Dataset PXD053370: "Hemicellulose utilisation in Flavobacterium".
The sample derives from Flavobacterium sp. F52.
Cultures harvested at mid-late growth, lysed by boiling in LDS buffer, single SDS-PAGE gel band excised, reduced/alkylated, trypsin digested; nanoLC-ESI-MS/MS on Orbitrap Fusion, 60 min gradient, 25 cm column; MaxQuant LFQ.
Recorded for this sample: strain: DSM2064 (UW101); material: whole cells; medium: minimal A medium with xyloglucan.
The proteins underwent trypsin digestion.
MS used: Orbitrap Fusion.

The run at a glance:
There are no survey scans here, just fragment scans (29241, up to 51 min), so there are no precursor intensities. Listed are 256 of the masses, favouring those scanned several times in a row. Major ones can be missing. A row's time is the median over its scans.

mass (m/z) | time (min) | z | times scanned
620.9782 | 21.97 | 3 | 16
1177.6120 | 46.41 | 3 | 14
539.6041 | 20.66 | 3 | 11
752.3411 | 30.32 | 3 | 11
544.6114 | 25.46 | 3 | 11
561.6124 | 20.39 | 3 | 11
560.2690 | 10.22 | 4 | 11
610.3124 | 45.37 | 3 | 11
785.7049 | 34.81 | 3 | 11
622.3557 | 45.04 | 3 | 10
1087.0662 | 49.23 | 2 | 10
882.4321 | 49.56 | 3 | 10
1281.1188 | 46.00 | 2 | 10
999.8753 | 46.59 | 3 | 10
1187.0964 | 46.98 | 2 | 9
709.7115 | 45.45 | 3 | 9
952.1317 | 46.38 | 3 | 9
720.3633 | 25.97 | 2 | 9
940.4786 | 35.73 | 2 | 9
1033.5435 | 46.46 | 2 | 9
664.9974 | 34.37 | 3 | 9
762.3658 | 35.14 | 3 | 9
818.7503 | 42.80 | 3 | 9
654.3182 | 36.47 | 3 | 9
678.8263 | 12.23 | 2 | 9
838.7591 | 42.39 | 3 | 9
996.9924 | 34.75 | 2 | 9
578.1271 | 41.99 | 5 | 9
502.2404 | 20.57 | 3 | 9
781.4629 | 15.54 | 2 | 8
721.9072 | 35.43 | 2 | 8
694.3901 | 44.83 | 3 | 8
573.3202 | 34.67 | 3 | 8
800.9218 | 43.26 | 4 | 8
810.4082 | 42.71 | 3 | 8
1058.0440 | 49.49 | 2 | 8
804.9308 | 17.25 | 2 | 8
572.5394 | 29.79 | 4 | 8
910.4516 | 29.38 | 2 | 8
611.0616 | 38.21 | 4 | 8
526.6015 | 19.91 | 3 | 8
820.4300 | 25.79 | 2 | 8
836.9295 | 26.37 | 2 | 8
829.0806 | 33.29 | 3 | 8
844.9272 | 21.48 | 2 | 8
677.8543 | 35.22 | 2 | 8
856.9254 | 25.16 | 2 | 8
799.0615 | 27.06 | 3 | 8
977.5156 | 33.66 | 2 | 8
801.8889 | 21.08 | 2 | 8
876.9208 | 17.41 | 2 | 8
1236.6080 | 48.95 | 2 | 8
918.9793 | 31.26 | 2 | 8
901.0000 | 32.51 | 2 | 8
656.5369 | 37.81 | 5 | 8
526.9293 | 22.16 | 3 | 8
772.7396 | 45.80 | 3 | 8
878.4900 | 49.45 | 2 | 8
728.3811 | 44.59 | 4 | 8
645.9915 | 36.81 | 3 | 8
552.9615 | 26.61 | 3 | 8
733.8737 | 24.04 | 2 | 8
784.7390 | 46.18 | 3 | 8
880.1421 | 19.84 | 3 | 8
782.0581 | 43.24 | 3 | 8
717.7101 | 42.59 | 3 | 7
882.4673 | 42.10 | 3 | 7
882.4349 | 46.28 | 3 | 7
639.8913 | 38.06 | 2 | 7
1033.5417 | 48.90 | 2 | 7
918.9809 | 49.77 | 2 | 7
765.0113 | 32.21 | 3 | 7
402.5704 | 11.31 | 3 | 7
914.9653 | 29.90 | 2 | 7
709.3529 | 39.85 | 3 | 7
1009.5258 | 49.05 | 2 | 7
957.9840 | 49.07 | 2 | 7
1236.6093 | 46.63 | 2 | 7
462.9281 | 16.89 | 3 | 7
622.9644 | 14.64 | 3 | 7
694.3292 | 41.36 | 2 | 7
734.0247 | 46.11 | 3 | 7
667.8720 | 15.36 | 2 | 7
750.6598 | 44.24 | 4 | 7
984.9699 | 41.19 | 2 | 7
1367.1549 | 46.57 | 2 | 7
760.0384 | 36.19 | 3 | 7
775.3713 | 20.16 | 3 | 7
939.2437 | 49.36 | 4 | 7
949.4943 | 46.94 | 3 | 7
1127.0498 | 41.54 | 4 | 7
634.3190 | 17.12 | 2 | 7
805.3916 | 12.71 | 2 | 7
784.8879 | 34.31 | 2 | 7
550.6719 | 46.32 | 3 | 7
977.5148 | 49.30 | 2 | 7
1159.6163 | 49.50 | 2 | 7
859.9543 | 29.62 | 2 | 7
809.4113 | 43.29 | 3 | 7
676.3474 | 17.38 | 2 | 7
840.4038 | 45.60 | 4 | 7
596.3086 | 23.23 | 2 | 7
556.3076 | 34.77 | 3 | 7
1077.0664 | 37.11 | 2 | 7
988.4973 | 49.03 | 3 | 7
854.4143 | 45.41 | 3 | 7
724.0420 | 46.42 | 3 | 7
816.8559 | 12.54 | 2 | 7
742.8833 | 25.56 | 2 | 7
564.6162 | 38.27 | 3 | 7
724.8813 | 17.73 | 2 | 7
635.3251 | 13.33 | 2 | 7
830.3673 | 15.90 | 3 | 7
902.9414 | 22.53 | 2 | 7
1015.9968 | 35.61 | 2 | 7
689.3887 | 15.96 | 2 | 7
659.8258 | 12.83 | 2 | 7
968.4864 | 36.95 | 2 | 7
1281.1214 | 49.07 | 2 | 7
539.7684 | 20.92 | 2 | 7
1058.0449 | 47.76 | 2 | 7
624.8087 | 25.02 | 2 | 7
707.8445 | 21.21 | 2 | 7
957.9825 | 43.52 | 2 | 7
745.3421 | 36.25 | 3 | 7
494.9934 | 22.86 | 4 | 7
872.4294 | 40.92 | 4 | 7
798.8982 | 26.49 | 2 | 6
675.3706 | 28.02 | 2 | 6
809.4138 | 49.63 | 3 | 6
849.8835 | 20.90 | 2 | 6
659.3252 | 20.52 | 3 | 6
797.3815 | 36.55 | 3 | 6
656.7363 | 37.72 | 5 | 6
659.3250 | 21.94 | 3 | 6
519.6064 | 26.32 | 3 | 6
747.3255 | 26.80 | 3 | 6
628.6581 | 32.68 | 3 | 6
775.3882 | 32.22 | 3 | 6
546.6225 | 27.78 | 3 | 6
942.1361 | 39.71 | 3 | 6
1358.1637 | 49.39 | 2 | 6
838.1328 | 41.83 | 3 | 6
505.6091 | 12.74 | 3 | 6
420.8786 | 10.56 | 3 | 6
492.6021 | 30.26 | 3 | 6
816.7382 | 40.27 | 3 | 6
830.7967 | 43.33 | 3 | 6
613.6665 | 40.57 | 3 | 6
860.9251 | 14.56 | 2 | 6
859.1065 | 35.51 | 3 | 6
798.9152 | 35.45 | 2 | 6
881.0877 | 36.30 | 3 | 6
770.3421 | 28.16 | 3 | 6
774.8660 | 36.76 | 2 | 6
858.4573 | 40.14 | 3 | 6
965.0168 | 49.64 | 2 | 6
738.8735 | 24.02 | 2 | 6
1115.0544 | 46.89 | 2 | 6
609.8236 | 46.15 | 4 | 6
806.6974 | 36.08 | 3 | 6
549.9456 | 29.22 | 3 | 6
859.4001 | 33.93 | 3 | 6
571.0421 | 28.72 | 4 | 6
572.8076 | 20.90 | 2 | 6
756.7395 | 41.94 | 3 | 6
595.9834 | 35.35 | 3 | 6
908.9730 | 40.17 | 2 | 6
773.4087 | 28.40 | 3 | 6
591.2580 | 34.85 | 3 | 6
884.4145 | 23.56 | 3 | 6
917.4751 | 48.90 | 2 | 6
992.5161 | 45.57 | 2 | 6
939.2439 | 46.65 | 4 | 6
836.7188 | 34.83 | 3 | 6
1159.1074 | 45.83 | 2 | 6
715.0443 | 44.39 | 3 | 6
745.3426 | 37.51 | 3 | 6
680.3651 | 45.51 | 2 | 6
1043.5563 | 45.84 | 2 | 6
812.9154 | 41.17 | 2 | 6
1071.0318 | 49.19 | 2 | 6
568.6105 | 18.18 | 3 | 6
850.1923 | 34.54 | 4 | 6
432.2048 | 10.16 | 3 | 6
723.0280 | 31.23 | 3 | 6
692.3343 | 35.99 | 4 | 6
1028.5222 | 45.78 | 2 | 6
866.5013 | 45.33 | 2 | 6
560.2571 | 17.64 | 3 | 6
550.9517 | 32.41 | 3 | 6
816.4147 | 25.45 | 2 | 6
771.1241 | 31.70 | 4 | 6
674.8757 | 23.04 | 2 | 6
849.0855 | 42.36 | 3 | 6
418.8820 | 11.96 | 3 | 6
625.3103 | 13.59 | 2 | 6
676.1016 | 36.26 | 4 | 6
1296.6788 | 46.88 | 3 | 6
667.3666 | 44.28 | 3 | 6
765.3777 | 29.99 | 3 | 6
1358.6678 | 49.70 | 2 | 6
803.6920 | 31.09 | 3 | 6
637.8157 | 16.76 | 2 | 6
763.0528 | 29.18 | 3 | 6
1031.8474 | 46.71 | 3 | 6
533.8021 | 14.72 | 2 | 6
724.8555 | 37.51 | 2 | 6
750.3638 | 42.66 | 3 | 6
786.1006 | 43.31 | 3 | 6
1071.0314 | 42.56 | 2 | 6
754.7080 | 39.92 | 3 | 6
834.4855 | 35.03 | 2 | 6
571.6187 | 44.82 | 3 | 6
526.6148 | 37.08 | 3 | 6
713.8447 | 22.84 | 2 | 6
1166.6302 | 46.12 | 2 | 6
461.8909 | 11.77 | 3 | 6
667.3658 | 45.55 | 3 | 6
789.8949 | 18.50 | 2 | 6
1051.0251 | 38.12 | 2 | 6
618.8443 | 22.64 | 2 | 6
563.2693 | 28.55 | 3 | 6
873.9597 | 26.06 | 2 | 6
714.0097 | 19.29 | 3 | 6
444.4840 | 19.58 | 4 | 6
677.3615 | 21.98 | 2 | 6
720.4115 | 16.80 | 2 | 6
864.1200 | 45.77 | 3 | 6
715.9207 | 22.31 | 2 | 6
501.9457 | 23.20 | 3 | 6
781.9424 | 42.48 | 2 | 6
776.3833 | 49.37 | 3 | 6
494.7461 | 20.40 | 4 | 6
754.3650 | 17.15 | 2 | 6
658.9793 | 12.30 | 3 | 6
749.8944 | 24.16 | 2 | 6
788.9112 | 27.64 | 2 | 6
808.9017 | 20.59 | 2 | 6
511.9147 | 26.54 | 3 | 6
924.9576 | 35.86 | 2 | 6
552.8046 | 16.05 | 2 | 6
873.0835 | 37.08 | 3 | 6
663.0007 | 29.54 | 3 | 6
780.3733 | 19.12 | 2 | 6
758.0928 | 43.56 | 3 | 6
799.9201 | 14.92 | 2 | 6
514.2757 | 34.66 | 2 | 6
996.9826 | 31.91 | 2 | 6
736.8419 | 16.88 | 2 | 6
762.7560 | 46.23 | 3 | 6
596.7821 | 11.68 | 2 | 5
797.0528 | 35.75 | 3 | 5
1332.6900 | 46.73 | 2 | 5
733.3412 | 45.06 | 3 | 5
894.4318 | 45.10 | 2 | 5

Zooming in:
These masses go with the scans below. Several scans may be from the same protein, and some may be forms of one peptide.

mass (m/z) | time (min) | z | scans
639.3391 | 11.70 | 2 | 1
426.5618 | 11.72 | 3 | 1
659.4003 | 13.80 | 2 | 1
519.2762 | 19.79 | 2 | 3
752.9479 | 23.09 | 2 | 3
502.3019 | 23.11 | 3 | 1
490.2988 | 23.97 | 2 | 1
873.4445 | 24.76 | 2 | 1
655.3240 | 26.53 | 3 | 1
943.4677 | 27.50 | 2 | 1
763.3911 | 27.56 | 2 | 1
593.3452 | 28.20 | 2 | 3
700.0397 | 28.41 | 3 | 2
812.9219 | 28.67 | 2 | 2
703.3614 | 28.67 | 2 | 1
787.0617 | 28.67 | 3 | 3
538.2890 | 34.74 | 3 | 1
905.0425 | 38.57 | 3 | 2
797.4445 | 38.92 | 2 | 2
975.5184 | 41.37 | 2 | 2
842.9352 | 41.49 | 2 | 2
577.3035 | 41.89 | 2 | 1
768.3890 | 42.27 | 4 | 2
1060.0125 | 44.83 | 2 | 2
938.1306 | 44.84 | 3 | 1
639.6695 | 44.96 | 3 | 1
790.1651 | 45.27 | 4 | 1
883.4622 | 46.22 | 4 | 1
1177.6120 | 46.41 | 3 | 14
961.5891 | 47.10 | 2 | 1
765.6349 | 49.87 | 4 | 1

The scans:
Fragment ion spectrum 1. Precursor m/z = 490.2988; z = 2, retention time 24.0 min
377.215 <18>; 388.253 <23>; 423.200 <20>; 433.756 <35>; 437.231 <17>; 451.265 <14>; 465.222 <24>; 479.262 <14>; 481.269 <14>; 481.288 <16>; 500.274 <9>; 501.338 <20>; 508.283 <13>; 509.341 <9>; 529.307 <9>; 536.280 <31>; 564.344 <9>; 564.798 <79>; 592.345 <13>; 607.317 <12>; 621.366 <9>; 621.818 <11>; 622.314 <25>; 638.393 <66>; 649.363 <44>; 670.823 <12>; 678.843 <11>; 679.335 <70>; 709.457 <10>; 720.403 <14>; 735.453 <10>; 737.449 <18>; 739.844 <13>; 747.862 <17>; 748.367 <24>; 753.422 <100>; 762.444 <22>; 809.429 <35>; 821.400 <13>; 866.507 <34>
Top hit: LLDHLGIAK, 99%
Assignments: 388.253 y4, 501.338 y5 +L, 638.393 y6 +H, 753.422 y7 +D, 377.215 y7++, 866.507 y8 +L, 433.756 y8++, 479.262 b4, 592.345 b5 +L, 649.363 b6 +G, 762.444 b7 +I, 621.366 y6-NH3, 451.265 a4, 564.344 a5, 481.288 parent-H2O++, 423.200 internal DHLG

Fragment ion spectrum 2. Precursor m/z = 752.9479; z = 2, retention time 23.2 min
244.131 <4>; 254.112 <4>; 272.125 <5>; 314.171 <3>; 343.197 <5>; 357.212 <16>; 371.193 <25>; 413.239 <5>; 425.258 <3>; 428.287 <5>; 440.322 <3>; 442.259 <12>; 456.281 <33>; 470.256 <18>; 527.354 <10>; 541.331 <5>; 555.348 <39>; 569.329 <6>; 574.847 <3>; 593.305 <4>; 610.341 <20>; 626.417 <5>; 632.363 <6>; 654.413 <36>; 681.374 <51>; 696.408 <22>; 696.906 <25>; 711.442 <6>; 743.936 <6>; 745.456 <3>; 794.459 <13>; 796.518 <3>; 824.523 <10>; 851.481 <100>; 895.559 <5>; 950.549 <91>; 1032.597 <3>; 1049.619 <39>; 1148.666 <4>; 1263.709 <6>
Top hit: IKDVVVGIAGQHIR, 99%
Protein: Cell division protein FtsA (ftsA, A0A444W1T8, Flavobacterium anhuiense)
Assignments: 425.258 y3 +HIR, 610.341 y5 +GQ, 681.374 y6 +A, 794.459 y7 +I, 851.481 y8 +G, 950.549 y9 +V, 1049.619 y10 +V, 574.847 y11++ +V, 1263.709 y12 +D, 632.363 y12++, 696.408 y13++ +K, 357.212 b3 +IKD, 456.281 b4 +V, 555.348 b5 +V, 654.413 b6 +V, 711.442 b7 +G, 824.523 b8 +I, 895.559 b9 +A, 1032.597 y10-NH3, 428.287 a4, 527.354 a5, 314.171 internal DVV, 343.197 internal KDV, 413.239 internal DVVV, 696.906 y13++ iso1

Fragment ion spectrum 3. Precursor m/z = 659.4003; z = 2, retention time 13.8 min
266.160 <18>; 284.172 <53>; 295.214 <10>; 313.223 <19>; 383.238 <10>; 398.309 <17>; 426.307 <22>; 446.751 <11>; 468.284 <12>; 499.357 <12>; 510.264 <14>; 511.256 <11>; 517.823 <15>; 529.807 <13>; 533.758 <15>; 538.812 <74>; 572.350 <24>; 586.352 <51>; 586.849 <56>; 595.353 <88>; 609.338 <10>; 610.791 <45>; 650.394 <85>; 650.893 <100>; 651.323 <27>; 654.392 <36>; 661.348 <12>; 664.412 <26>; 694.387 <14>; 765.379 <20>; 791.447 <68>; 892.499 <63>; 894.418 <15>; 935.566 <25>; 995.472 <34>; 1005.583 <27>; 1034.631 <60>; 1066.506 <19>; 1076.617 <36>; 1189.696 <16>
Top hit: KLALTHSALVHK, 99%
Assignments: 284.172 y2 +HK, 383.238 y3 +V, 654.392 y6 +SAL, 791.447 y7 +H, 892.499 y8 +T, 446.751 y8++, 1005.583 y9 +L, 1076.617 y10 +A, 538.812 y10++, 1189.696 y11 +L, 595.353 y11++, 313.223 b3 +KLA, 426.307 b4 +L, 664.412 b6 +TH, 935.566 b9 +SAL, 468.284 b9++, 1034.631 b10 +V, 517.823 b10++, 586.352 b11++ +H, 266.160 y2-H2O, 529.807 y10-H2O++, 295.214 b3-H2O, 398.309 a4, 650.394 parent-H2O++, 650.893 parent-NH3++, 586.849 b11++ iso1

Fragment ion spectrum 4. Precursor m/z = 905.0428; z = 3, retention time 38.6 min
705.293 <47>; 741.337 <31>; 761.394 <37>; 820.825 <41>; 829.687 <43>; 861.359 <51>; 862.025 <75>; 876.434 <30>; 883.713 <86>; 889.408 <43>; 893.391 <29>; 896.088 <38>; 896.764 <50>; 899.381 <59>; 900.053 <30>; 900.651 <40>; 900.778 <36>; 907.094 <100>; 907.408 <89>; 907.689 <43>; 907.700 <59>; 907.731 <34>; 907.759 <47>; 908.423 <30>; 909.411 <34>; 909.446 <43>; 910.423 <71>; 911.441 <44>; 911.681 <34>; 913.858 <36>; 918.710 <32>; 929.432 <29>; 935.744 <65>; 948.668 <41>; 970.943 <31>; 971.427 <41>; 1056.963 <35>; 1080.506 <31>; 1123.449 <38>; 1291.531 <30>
Top hit: no confident match

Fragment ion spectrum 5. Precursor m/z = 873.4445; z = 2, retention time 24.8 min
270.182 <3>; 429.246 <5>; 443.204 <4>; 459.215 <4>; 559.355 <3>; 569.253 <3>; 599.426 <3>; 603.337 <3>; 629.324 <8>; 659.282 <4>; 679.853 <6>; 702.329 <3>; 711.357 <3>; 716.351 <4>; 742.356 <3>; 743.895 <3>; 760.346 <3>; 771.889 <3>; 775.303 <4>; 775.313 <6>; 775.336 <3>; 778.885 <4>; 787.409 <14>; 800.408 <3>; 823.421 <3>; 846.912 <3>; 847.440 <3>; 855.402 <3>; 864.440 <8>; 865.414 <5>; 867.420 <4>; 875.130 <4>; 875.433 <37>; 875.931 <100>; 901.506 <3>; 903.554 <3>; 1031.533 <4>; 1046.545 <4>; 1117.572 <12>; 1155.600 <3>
Top hit: TASQAGISEEDNVVVVK, 90%
Assignments: 901.506 y8, 1117.572 y10 +SE, 679.853 y13++ +AGI, 743.895 y14++ +Q, 787.409 y15++ +S, 459.215 b5, 629.324 b7 +GI, 716.351 b8 +S, 778.885 y15-NH3++, 864.440 parent-H2O++

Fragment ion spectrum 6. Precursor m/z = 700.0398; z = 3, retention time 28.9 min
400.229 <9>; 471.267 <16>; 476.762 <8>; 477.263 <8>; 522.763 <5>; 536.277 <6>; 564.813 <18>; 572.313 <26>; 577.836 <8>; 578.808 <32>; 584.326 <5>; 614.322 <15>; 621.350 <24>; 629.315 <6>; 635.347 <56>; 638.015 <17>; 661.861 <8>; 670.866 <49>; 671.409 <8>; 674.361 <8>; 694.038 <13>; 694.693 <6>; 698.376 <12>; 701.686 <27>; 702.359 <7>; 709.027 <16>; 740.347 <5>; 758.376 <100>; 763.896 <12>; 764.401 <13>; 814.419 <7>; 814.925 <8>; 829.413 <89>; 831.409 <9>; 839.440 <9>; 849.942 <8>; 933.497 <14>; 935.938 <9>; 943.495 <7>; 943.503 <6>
Top hit: no reliable match

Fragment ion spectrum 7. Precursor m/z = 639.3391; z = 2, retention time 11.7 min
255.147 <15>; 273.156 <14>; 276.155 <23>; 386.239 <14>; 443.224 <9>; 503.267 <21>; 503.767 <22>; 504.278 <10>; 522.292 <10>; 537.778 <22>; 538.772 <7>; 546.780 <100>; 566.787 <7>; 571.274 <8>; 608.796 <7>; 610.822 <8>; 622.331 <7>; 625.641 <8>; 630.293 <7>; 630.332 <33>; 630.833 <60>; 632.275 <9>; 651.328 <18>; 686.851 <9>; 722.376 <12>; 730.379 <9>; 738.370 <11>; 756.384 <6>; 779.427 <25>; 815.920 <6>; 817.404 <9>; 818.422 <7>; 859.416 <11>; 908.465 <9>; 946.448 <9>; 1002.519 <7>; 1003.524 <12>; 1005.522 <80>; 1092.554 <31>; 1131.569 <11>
Top hit: GKSPEKEFVEK, 99%
Assignments: 276.155 y2 +EK, 522.292 y4 +FV, 651.328 y5 +E, 779.427 y6 +K, 908.465 y7 +E, 1005.522 y8 +P, 503.267 y8++, 1092.554 y9 +S, 546.780 y9++, 610.822 y10++ +K, 273.156 b3 +GKS, 756.384 b7, 1002.519 b9 +FV, 1131.569 b10 +E, 504.278 y4-H2O, 537.778 y9-H2O++, 255.147 b3-H2O, 738.370 b7-H2O, 443.224 b8-H2O++, 630.332 parent-H2O++, 630.833 parent-NH3++, 730.379 internal PEKEFV, 503.767 y8++ iso1

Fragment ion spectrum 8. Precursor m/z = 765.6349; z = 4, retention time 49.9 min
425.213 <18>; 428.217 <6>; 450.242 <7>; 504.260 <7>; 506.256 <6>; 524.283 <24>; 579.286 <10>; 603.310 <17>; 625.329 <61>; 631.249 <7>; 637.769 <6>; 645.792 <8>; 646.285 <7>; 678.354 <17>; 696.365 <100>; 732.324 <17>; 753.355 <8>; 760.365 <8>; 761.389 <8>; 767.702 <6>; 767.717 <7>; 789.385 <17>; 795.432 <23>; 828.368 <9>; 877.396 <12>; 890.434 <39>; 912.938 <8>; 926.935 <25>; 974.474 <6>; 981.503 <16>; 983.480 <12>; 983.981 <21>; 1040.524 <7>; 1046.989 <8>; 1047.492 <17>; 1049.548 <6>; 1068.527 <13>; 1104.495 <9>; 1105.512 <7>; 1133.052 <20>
Top hit: EMLDKDPYFEEKEVVLLGEVATVSYR, 90%
Assignments: 425.213 y3 +SYR, 524.283 y4 +V, 625.329 y5 +T, 696.365 y6 +A, 795.432 y7 +V, 981.503 y9 +GE, 732.324 b6, 877.396 b14++, 926.935 b15++ +V, 983.480 b16++ +L, 1068.527 b18++ +LG, 1133.052 b19++ +E, 678.354 y6-H2O, 974.474 b16-H2O++, 761.389 parent-NH3++++, 983.981 b16++ iso1
Probably mixed in: SLSNSSHVYEWITWNNDLK/3 at m/z 765.03, with 603.310 y5, 789.385 y6, 890.434 y7, 1104.495 b10

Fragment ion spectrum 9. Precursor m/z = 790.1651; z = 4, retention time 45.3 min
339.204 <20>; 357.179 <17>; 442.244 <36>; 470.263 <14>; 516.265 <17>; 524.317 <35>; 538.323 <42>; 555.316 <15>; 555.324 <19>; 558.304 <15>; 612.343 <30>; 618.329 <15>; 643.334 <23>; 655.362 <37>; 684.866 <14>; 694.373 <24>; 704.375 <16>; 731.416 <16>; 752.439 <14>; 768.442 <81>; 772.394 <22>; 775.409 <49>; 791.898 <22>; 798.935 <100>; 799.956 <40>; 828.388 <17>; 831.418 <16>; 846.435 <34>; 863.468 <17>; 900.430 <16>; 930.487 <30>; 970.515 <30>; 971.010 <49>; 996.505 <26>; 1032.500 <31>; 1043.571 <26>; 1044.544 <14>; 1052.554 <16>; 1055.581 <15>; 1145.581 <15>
Top hit: KNPIAMLWTYTNQPIQILDAAYGLSHAK, 90%
Assignments: 442.244 y4, 555.324 y5 +L, 612.343 y6 +G, 775.409 y7 +Y, 846.435 y8 +A, 1032.500 y10 +DA, 1145.581 y11 +L, 798.935 y15++, 970.515 y18++ +TNQ, 524.317 b5, 655.362 b6 +M, 768.442 b7 +L, 1055.581 b9 +WT, 684.866 y13-H2O++, 772.394 b13-H2O++, 339.204 internal QPI, 470.263 internal QILD, 971.010 y18++ iso1

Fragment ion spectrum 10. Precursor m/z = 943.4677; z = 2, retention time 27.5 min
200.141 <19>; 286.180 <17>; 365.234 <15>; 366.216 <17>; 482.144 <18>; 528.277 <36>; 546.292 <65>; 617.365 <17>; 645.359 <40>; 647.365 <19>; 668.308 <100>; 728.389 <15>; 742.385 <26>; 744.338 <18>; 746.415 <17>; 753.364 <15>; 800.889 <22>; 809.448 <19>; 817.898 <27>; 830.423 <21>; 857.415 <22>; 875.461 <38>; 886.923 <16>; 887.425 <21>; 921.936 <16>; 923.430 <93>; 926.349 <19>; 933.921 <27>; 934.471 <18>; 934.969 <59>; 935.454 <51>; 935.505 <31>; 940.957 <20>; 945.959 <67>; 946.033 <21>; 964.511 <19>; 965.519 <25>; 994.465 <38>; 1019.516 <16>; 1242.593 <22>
Top hit: ATIINDSEGKDYGTVFR, 90%
Assignments: 742.385 y6, 857.415 y7 +D, 744.338 y13++, 800.889 y14++ +I, 286.180 b3 +ATI, 934.471 parent-H2O++, 934.969 parent-NH3++

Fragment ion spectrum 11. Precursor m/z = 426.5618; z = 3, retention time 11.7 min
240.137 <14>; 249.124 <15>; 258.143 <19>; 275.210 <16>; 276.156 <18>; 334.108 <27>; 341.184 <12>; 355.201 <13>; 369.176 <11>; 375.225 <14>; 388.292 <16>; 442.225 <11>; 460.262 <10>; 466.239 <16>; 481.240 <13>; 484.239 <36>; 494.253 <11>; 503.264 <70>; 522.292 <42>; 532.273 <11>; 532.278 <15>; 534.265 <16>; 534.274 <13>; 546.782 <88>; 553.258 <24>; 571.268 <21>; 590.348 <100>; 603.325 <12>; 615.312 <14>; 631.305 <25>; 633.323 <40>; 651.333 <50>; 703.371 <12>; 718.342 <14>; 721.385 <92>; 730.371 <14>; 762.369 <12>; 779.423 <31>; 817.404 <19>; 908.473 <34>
The same neutral mass as scan 7, at another charge and at about the same time. The peaks in common include scan 7's y2, y4, y5, y6, y7, y8++ and y9++.
Top hit: GKSPEKEFVEK, 99%
Assignments: 276.156 y2 +EK, 375.225 y3 +V, 522.292 y4 +F, 651.333 y5 +E, 779.423 y6 +K, 908.473 y7 +E, 503.264 y8++ +P, 546.782 y9++ +S, 258.143 y2-H2O, 633.323 y5-H2O, 494.253 y8-H2O++, 481.240 b5-H2O, 484.239 internal PEKE, 631.305 internal PEKEF

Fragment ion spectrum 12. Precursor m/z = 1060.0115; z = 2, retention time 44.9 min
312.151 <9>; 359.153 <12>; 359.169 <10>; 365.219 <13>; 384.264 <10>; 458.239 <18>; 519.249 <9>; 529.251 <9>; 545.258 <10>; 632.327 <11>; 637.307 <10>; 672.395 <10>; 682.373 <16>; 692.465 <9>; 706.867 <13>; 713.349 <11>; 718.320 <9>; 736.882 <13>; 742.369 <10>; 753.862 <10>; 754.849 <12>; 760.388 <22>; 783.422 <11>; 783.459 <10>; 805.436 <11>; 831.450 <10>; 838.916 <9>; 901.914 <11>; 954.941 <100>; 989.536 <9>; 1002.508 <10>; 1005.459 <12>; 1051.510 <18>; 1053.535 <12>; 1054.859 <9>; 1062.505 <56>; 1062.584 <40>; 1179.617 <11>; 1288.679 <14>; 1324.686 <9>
Top hit: FPNVSSVETDLTSTFEAFK, 60%
Assignments: 365.219 y3 +AFK, 742.369 y6 +TFE, 359.169 b3 +FPN, 458.239 b4 +V, 713.349 b7-H2O, 1051.510 parent-NH3++

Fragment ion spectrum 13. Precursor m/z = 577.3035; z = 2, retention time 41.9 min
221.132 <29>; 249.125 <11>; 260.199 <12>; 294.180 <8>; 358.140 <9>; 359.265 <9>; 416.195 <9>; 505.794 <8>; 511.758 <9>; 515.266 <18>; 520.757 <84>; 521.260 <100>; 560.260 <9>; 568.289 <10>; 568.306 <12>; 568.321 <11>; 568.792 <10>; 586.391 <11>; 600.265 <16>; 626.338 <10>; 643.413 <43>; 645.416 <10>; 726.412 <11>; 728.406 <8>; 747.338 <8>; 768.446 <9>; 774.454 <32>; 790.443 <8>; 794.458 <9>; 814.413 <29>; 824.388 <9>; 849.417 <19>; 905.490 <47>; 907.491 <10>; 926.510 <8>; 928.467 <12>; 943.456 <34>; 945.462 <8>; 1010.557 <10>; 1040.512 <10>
Top hit: TFMMGLNVKL, 90%
Assignments: 260.199 y2 +KL, 359.265 y3 +V, 586.391 y5 +LN, 643.413 y6 +G, 774.454 y7 +M, 905.490 y8 +M, 249.125 b2 +TF, 511.758 b9++, 221.132 a2, 568.306 parent-H2O++, 568.792 parent-NH3++, 416.195 internal MGLN

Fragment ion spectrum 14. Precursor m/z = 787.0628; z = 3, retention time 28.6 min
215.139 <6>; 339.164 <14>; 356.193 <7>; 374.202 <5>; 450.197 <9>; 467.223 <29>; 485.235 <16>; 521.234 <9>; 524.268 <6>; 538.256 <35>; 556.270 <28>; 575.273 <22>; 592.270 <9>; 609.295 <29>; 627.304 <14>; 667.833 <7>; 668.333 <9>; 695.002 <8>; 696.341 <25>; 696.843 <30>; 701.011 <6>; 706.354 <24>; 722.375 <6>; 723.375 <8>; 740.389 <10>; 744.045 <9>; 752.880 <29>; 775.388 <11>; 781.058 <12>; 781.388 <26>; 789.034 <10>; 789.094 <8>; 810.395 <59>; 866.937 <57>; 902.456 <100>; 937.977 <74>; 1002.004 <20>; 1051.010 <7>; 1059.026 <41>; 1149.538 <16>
Top hit: ELNQAAIDLGGKPEEAAQYDVK, 99%
Assignments: 524.268 y4, 1149.538 y10, 575.273 y10++, 667.833 y12++ +GK, 696.341 y13++ +G, 752.880 y14++ +L, 810.395 y15++ +D, 866.937 y16++ +I, 902.456 y17++ +A, 937.977 y18++ +A, 1002.004 y19++ +Q, 1059.026 y20++ +N, 706.354 y20+++, 744.045 y21+++ +L, 485.235 b4, 556.270 b5 +A, 627.304 b6 +A, 740.389 b7 +I, 339.164 b3-H2O, 467.223 b4-H2O, 538.256 b5-H2O, 609.295 b6-H2O, 722.375 b7-H2O, 215.139 a2, 781.058 parent-H2O+++, 781.388 parent-NH3+++, 356.193 internal LNQ, 668.333 y12++ iso1, 696.843 y13++ iso1

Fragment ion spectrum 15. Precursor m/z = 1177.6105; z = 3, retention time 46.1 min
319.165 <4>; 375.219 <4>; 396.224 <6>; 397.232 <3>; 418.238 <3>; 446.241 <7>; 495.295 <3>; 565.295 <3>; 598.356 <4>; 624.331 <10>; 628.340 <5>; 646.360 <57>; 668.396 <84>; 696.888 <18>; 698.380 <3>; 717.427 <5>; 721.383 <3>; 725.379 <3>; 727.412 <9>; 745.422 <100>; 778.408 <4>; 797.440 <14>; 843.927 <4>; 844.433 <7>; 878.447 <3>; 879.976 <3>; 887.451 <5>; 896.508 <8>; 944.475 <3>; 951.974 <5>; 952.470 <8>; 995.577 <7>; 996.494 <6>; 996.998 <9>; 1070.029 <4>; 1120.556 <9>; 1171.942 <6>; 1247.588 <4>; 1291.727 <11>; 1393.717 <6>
Top hit: FGVAASLVPGSNDLINMSFAFTPAGAVVEPPVEVK, 90%
Assignments: 375.219 y3 +EVK, 668.396 y6 +PPV, 797.440 y7 +E, 896.508 y8 +V, 995.577 y9 +V, 1291.727 y13, 696.888 y14++ +T, 1393.717 y27++, 446.241 b5, 646.360 b7 +SL, 745.422 b8 +V, 628.340 b7-H2O, 727.412 b8-H2O, 717.427 a8, 1171.942 parent-NH3+++, 396.224 internal PAGAV, 495.295 internal PAGAVV

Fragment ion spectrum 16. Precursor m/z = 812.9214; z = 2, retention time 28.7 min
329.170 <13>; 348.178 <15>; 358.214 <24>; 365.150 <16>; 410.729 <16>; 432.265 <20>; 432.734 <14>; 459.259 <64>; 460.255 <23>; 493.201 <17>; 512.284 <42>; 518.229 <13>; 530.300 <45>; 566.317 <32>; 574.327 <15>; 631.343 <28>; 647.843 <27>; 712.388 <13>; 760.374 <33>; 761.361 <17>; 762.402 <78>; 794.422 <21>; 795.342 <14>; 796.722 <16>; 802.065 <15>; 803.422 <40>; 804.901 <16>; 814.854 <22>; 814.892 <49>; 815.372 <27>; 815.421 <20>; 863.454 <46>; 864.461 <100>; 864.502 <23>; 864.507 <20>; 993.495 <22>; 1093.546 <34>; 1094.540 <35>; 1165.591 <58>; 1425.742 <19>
Top hit: none found
Seems to contain ions of: TPFIATETTSGLQTR/2 at m/z 811.92, with 459.259 b4, 530.300 b5, 574.327 y5, 631.343 b6, 863.454 y8, 1093.546 y10

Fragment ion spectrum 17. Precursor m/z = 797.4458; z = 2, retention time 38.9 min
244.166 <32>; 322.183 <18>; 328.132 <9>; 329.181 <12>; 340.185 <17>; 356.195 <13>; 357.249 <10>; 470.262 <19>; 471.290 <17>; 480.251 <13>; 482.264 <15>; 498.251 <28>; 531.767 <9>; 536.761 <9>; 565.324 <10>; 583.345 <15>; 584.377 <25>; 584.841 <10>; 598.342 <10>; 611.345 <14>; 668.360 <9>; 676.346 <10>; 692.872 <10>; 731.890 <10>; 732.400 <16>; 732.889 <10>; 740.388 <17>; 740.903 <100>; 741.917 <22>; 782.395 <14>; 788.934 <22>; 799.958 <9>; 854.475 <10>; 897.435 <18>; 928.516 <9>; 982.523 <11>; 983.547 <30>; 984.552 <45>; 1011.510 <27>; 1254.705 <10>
Top hit: LPESALGNDIINIPK, 99%
Assignments: 244.166 y2 +PK, 357.249 y3 +I, 471.290 y4 +N, 584.377 y5 +I, 983.547 y9, 1254.705 y12 +SAL, 740.903 y14++ +PE, 340.185 b3 +LPE, 498.251 b5 +SA, 611.345 b6 +L, 668.360 b7 +G, 782.395 b8 +N, 897.435 b9 +D, 731.890 y14-H2O++, 732.400 y14-NH3++, 480.251 b5-H2O, 470.262 a5, 583.345 a6, 788.934 parent-NH3++, 329.181 internal SALG, 356.195 internal ALGN

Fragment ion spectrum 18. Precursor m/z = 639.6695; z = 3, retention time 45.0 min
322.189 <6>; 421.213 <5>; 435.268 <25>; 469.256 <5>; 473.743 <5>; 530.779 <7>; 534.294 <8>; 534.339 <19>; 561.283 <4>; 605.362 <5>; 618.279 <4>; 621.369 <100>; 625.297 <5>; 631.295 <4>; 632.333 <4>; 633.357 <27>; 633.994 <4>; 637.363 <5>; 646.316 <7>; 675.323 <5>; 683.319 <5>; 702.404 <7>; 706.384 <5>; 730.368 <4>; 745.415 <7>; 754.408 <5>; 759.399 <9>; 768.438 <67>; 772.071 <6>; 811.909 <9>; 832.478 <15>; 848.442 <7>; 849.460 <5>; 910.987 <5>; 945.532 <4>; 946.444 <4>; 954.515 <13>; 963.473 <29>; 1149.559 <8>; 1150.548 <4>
Top hit: KYELVNTDWFSVLFR, 99%
Assignments: 322.189 y2 +FR, 435.268 y3 +L, 534.339 y4 +V, 621.369 y5 +S, 768.438 y6 +F, 954.515 y7 +W, 421.213 b3 +KYE, 534.294 b4 +L, 633.357 b5 +V, 848.442 b7 +NT, 963.473 b8 +D, 1149.559 b9 +W, 469.256 y7-NH3++, 730.368 b6-NH3, 946.444 b8-NH3, 683.319 b11-H2O++, 605.362 a5, 633.994 parent-NH3+++

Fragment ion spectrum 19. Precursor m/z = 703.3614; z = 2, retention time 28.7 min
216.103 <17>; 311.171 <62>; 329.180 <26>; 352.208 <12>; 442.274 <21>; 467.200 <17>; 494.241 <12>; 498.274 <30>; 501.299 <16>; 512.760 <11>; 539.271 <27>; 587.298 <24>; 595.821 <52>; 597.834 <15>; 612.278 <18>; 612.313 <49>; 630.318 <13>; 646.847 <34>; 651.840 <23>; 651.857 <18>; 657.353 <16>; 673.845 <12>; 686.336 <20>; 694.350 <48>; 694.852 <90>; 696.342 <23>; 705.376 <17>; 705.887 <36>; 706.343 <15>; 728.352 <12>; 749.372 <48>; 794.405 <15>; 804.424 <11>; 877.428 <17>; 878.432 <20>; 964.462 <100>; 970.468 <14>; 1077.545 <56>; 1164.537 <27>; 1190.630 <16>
Top hit: NTILSQHNFFGK, 99%
Protein: Beta-lactamase (NU08_0417, A0A444W546, Flavobacterium anhuiense)
Assignments: 498.274 y4, 612.313 y5 +N, 749.372 y6 +H, 877.428 y7 +Q, 964.462 y8 +S, 1077.545 y9 +L, 539.271 y9++, 1190.630 y10 +I, 595.821 y10++, 329.180 b3 +NTI, 442.274 b4 +L, 657.353 b6 +SQ, 794.405 b7 +H, 630.318 b11++, 587.298 y10-NH3++, 311.171 b3-H2O, 694.350 parent-H2O++, 694.852 parent-NH3++, 467.200 internal SQHN

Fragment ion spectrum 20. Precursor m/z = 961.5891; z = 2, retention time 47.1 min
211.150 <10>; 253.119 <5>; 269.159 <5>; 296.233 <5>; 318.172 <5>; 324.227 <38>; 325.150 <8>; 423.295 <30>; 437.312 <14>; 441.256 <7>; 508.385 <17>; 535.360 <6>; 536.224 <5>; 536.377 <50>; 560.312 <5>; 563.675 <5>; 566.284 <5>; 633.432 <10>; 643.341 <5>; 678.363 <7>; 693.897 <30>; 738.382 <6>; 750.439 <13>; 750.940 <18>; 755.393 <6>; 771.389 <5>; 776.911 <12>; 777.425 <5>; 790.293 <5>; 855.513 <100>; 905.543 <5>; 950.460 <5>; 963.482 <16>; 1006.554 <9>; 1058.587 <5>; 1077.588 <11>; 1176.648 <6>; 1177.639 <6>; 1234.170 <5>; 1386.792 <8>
Top hit: IVPLLPIVADQINLYIK, 90%
Assignments: 1006.554 y8, 1077.588 y9 +A, 1176.648 y10 +V, 1386.792 y12 +PI, 693.897 y12++, 750.439 y13++ +L, 855.513 y15++ +PL, 423.295 b4, 536.377 b5 +L, 633.432 b6 +P, 508.385 a5, 324.227 internal PLL, 437.312 internal LLPI, 750.940 y13++ iso1

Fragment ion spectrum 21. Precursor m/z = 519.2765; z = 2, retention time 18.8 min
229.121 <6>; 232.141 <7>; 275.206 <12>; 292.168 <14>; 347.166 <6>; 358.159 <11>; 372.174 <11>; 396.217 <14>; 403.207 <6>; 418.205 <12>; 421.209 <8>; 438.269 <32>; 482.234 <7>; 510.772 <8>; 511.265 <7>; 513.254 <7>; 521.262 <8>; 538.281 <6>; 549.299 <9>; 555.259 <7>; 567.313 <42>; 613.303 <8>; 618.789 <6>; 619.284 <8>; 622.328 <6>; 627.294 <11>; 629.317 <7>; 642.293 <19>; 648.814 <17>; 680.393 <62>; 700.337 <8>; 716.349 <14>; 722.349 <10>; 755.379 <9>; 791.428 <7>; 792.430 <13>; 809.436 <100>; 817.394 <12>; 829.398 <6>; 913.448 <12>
Top hit: DLEIEYKK, 99%
Assignments: 275.206 y2 +KK, 438.269 y3 +Y, 567.313 y4 +E, 680.393 y5 +I, 809.436 y6 +E, 358.159 b3 +DLE, 549.299 y4-H2O, 791.428 y6-H2O, 396.217 y6-H2O++, 372.174 internal EIE, 421.209 internal EYK

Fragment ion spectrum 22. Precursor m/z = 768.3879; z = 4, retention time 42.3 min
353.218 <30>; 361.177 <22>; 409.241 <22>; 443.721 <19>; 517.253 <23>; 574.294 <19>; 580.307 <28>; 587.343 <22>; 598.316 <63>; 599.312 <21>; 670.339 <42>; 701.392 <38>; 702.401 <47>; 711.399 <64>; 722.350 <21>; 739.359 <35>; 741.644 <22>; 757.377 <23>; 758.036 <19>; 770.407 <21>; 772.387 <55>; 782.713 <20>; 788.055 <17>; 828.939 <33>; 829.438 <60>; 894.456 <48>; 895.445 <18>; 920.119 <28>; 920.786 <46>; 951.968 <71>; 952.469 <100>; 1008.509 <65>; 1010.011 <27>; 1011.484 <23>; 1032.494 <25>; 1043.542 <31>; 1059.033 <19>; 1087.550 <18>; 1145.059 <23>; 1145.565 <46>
Top hit: QALLN(+0.98)GIADGTIDMITSDHNPIDIEFKK, 75%; Q(+0.98)ALLNGIADGTIDMITSDHNPIDIEFKK, 10%
Protein: Amidohydrolase (NU08_3613, A0A444VUU8, Flavobacterium anhuiense), if the peptide is right
Assignments (top candidate): 772.387 y13++, 828.939 y14++ +I, 894.456 y15++ +M, 951.968 y16++ +D, 1008.509 y17++ +I, 1059.033 y18++ +T, 1087.550 y19++ +G, 1145.059 y20++ +D, 920.119 y25+++, 598.316 b6, 711.399 b7 +I, 409.241 b4-NH3, 580.307 b6-H2O, 1032.494 b20-H2O++, 829.438 y14++ iso1, 952.469 y16++ iso1, 1145.565 y20++ iso1

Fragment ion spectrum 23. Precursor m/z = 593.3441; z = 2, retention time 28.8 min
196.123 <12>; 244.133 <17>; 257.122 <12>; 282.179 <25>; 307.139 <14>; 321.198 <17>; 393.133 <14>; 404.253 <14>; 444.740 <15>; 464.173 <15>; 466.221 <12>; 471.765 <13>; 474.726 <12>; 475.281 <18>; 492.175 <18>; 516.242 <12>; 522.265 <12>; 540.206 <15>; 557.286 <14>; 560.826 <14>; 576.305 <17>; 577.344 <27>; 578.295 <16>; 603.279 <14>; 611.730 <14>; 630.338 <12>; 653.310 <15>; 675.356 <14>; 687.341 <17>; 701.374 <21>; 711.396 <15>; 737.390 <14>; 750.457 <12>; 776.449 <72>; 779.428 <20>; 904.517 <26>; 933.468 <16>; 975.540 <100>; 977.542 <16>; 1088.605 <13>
Top hit: PLAQSLTASLGK, 80%
Assignments: 404.253 y4, 475.281 y5 +A, 776.449 y8 +SLT, 904.517 y9 +Q, 975.540 y10 +A, 1088.605 y11 +L, 282.179 b3 +PLA, 711.396 b7

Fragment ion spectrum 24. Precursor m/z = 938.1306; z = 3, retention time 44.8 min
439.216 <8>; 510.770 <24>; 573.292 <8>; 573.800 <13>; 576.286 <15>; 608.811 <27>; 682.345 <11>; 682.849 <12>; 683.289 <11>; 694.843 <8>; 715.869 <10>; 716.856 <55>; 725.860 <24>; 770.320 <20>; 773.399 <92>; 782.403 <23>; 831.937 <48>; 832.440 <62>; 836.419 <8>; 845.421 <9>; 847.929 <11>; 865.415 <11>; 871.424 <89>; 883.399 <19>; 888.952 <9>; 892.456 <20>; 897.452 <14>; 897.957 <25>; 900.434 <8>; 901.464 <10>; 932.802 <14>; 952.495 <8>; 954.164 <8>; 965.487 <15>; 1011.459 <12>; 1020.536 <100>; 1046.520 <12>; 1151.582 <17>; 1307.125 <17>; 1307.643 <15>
Top hit: ISPEEQEFLDKIASTLQISEDEYK, 60%
Assignments: 439.216 y3 +EYK, 683.289 y5 +ED, 770.320 y6 +S, 883.399 y7 +I, 1011.459 y8 +Q, 871.424 y22+++, 900.434 y23+++ +S, 901.464 b16++, 965.487 b17++ +Q, 836.419 b15-NH3++, 892.456 b16-H2O++

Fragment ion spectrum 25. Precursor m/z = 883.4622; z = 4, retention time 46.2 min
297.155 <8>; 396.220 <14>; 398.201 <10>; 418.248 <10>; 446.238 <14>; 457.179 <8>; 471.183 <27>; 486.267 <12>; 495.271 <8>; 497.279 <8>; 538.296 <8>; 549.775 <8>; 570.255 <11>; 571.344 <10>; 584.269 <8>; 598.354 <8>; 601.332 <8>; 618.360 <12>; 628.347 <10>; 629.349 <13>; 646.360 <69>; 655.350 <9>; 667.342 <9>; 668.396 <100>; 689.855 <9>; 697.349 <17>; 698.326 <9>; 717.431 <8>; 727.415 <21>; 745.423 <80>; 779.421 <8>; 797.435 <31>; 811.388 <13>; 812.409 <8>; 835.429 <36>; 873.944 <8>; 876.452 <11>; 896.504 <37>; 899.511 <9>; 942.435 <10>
Same neutral mass as scan 15, in a different charge state and at about the same time. Recurring here: that scan's b5, b7, b8, y6, y7 and y8.
Top hit: FGVAASLVPGSNDLINMSFAFTPAGAVVEPPVEVK, 60%
Assignments: 571.344 y5, 668.396 y6 +P, 797.435 y7 +E, 896.504 y8 +V, 446.238 b5, 646.360 b7 +SL, 745.423 b8 +V, 899.511 b10 +PG, 779.421 y7-H2O, 628.347 b7-H2O, 727.415 b8-H2O, 618.360 a7, 717.431 a8, 297.155 internal PAGA, 471.183 internal PGSND, 584.269 internal PGSNDL

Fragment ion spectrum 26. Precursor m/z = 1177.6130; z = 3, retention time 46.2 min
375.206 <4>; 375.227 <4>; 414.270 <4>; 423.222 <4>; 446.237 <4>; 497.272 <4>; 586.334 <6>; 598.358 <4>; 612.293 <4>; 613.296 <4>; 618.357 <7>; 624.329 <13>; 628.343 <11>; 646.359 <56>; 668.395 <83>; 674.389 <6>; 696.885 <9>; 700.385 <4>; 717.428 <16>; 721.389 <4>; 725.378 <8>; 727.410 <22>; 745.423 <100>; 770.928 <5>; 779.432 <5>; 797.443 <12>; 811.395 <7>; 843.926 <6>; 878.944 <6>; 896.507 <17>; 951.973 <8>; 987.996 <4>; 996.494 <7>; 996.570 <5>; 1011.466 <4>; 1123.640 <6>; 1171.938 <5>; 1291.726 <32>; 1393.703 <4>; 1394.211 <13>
The same precursor as scan 15 and at about the same time. Recurring here: scan 15's b8, y3, y6, y7, y8, y13, y14++ and y27++.
Top hit: FGVAASLVPGSNDLINMSFAFTPAGAVVEPPVEVK, 90%
Assignments: 375.227 y3 +EVK, 668.395 y6 +PPV, 797.443 y7 +E, 896.507 y8 +V, 1123.640 y11 +GAV, 1291.726 y13 +PA, 696.885 y14++ +T, 1393.703 y27++, 375.206 b4, 446.237 b5 +A, 646.359 b7 +SL, 745.423 b8 +V, 779.432 y7-H2O, 628.343 b7-H2O, 727.410 b8-H2O, 618.357 a7, 717.428 a8, 1171.938 parent-NH3+++, 423.222 internal VEPP, 1394.211 y27++ iso1

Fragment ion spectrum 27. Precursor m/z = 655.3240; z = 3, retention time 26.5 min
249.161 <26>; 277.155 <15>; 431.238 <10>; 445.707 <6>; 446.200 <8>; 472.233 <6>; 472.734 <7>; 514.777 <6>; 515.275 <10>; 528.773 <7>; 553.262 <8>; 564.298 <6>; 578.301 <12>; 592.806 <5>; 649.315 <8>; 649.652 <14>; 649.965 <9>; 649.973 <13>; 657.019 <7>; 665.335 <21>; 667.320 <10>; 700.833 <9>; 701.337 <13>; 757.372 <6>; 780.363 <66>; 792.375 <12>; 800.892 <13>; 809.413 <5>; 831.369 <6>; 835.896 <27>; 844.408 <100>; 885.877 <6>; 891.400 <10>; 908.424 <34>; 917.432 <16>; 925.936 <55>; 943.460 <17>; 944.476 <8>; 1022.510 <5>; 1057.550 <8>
Top hit: IYSSLHQNIQDSFNAAR, 99%
Assignments: 431.238 y4, 578.301 y5 +F, 665.335 y6 +S, 780.363 y7 +D, 908.424 y8 +Q, 700.833 y12++, 757.372 y13++ +L, 800.892 y14++ +S, 844.408 y15++ +S, 925.936 y16++ +Y, 277.155 b2 +IY, 564.298 b5 +SSL, 943.460 b8 +HQN, 472.233 b8++, 528.773 b9++ +I, 592.806 b10++ +Q, 891.400 y8-NH3, 445.707 y8-H2O++, 446.200 y8-NH3++, 792.375 y14-NH3++, 835.896 y15-NH3++, 917.432 y16-NH3++, 249.161 a2, 649.315 parent-H2O+++, 649.652 parent-NH3+++, 701.337 y12++ iso1

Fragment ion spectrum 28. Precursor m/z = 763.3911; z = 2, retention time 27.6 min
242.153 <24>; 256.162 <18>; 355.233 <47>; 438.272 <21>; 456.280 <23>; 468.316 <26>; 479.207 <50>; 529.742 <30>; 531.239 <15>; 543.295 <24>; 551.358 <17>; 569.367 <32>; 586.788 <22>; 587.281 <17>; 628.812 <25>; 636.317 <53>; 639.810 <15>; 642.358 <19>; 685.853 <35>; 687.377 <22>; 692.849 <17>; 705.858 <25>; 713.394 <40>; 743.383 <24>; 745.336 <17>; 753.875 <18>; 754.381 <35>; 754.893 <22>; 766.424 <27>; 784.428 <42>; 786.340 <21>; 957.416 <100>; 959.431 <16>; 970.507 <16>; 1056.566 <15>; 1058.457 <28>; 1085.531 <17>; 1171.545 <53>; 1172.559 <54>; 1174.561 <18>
Top hit: AAVILTPDGHFGDGR, 90%
Protein: Acetyl xylan esterase (AXE1) (BB050_03346, A0AAC9GJ96, Flavobacterium anhuiense)
Assignments: 745.336 y7, 957.416 y9 +PD, 479.207 y9++, 1058.457 y10 +T, 529.742 y10++, 1171.545 y11 +L, 242.153 b3 +AAV, 355.233 b4 +I, 468.316 b5 +L, 569.367 b6 +T, 551.358 b6-H2O, 754.381 parent-H2O++

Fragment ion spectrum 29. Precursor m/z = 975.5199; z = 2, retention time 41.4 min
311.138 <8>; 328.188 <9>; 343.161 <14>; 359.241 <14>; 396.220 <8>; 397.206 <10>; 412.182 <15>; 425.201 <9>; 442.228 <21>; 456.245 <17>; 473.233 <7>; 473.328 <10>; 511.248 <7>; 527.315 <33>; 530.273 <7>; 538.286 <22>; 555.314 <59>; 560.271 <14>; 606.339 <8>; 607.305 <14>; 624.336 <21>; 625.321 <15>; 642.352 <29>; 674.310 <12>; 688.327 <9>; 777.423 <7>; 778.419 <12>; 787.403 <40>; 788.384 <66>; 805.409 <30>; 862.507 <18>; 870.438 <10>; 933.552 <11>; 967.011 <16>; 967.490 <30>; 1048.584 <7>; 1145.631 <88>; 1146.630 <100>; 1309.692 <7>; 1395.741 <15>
Top hit: VLDNLSYPDANYILIAR, 99%
Assignments: 359.241 y3 +IAR, 862.507 y7, 933.552 y8 +A, 1048.584 y9 +D, 1145.631 y10 +P, 1395.741 y12 +SY, 328.188 b3 +VLD, 442.228 b4 +N, 555.314 b5 +L, 642.352 b6 +S, 805.409 b7 +Y, 425.201 b4-NH3, 538.286 b5-NH3, 624.336 b6-H2O, 625.321 b6-NH3, 787.403 b7-H2O, 788.384 b7-NH3, 527.315 a5, 967.011 parent-NH3++, 343.161 internal LDN, 456.245 internal LDNL, 674.310 internal PDANYI, 1146.630 y10 iso1

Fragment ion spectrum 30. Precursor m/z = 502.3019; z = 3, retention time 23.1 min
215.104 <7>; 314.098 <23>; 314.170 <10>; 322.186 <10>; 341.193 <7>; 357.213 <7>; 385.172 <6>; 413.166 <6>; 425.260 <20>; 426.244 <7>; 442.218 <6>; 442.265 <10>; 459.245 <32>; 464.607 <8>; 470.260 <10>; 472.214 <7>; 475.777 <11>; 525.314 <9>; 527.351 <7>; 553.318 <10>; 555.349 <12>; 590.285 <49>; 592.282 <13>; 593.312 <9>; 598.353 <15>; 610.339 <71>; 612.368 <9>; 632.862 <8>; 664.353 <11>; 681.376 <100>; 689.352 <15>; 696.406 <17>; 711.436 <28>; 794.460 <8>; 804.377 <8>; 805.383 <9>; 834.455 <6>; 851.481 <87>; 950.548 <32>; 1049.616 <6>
Same neutral mass as scan 2, at another charge and at about the same time. The peaks in common include that scan's y3, y5, y6, y7, y8, y9, y10 and y13++.
Top hit: IKDVVVGIAGQHIR, 99%
Protein: Cell division protein FtsA (ftsA, A0A444W1T8, Flavobacterium anhuiense)
Assignments: 425.260 y3 +HIR, 553.318 y4 +Q, 610.339 y5 +G, 681.376 y6 +A, 341.193 y6++, 794.460 y7 +I, 851.481 y8 +G, 426.244 y8++, 950.548 y9 +V, 475.777 y9++, 1049.616 y10 +V, 525.314 y10++, 696.406 y13++ +KDV, 464.607 y13+++, 357.213 b3 +IKD, 555.349 b5 +VV, 711.436 b7 +VG, 593.312 y5-NH3, 664.353 y6-NH3, 834.455 y8-NH3, 527.351 a5, 314.170 internal DVV, 442.265 internal KDVV

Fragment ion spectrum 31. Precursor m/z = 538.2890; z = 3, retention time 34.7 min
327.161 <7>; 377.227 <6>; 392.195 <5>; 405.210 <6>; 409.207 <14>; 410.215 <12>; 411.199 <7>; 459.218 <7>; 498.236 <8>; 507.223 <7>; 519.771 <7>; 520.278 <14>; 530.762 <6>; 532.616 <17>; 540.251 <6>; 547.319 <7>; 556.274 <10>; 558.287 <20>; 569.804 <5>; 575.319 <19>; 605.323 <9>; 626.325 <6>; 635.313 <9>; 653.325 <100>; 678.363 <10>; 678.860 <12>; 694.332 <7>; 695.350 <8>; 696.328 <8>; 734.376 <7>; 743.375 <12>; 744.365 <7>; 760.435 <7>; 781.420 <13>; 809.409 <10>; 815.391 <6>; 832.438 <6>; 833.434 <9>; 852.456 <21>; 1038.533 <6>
Top hit: KEFAVWAKPFFDK, 99%
Assignments: 409.207 y3 +FDK, 556.274 y4 +F, 653.325 y5 +P, 781.420 y6 +K, 852.456 y7 +A, 1038.533 y8 +W, 519.771 y8++, 678.363 y11++ +FAV, 405.210 b3 +KEF, 575.319 b5 +AV, 832.438 b7 +WA, 635.313 y5-H2O, 459.218 b4-NH3, 558.287 b5-NH3, 743.375 b6-H2O, 744.365 b6-NH3, 547.319 a5, 532.616 parent-NH3+++, 392.195 internal PFF, 507.223 internal PFFD, 678.860 y11++ iso1

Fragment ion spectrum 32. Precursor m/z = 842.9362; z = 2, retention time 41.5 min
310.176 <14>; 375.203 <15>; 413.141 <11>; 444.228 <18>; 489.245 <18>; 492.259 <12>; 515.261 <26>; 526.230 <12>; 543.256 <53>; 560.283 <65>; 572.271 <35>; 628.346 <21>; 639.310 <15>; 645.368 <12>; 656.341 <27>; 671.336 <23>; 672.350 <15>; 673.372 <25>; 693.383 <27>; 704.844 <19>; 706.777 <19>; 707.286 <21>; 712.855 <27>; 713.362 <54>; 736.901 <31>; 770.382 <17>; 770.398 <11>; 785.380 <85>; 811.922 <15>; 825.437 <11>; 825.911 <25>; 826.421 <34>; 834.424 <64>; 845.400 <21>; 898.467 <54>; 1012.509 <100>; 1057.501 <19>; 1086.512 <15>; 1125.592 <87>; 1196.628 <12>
Top hit: FLNNALNLNVDFYK, 99%
Assignments: 310.176 y2 +YK, 572.271 y4 +DF, 671.336 y5 +V, 785.380 y6 +N, 898.467 y7 +L, 1012.509 y8 +N, 1125.592 y9 +L, 1196.628 y10 +A, 712.855 y12++ +NN, 375.203 b3 +FLN, 489.245 b4 +N, 560.283 b5 +A, 673.372 b6 +L, 543.256 b5-NH3, 656.341 b6-NH3, 770.382 b7-NH3, 645.368 a6, 834.424 parent-NH3++

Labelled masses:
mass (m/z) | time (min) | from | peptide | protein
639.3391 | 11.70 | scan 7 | GKSPEKEFVEK | -
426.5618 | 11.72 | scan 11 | GKSPEKEFVEK | -
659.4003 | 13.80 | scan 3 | KLALTHSALVHK | -
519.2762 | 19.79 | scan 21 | DLEIEYKK | -
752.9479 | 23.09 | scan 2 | IKDVVVGIAGQHIR | ftsA
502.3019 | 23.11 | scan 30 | IKDVVVGIAGQHIR | ftsA
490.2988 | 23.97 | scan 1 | LLDHLGIAK | -
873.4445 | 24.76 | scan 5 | TASQAGISEEDNVVVVK | -
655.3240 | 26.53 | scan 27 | IYSSLHQNIQDSFNAAR | -
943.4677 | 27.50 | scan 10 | ATIINDSEGKDYGTVFR | -
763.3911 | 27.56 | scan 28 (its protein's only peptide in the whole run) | AAVILTPDGHFGDGR | Acetyl xylan esterase (AXE1) (A0AAC9GJ96) (rests on one peptide)
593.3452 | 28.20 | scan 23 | PLAQSLTASLGK (uncertain) | -
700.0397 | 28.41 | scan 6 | not assigned | -
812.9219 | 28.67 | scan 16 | not assigned | -
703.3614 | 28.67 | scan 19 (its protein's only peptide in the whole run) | NTILSQHNFFGK | Beta-lactamase (A0A444W546) (rests on one peptide)
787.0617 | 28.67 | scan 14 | ELNQAAIDLGGKPEEAAQYDVK | -
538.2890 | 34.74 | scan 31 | KEFAVWAKPFFDK | -
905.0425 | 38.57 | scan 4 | not assigned | -
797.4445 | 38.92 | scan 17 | LPESALGNDIINIPK | -
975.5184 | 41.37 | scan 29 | VLDNLSYPDANYILIAR | -
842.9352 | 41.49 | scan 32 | FLNNALNLNVDFYK | -
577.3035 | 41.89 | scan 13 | TFMMGLNVKL | -
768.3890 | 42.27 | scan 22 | QALLN(+0.98)GIADGTIDMITSDHNPIDIEFKK (uncertain) | Amidohydrolase (A0A444VUU8), if the peptide is right
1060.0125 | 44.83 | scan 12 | FPNVSSVETDLTSTFEAFK (uncertain) | -
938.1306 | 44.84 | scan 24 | ISPEEQEFLDKIASTLQISEDEYK (uncertain) | -
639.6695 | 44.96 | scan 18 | KYELVNTDWFSVLFR | -
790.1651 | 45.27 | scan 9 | KNPIAMLWTYTNQPIQILDAAYGLSHAK | -
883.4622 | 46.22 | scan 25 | FGVAASLVPGSNDLINMSFAFTPAGAVVEPPVEVK (uncertain) | -
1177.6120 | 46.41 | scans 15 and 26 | FGVAASLVPGSNDLINMSFAFTPAGAVVEPPVEVK | -
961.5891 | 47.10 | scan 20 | IVPLLPIVADQINLYIK | -
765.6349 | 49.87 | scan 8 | EMLDKDPYFEEKEVVLLGEVATVSYR | -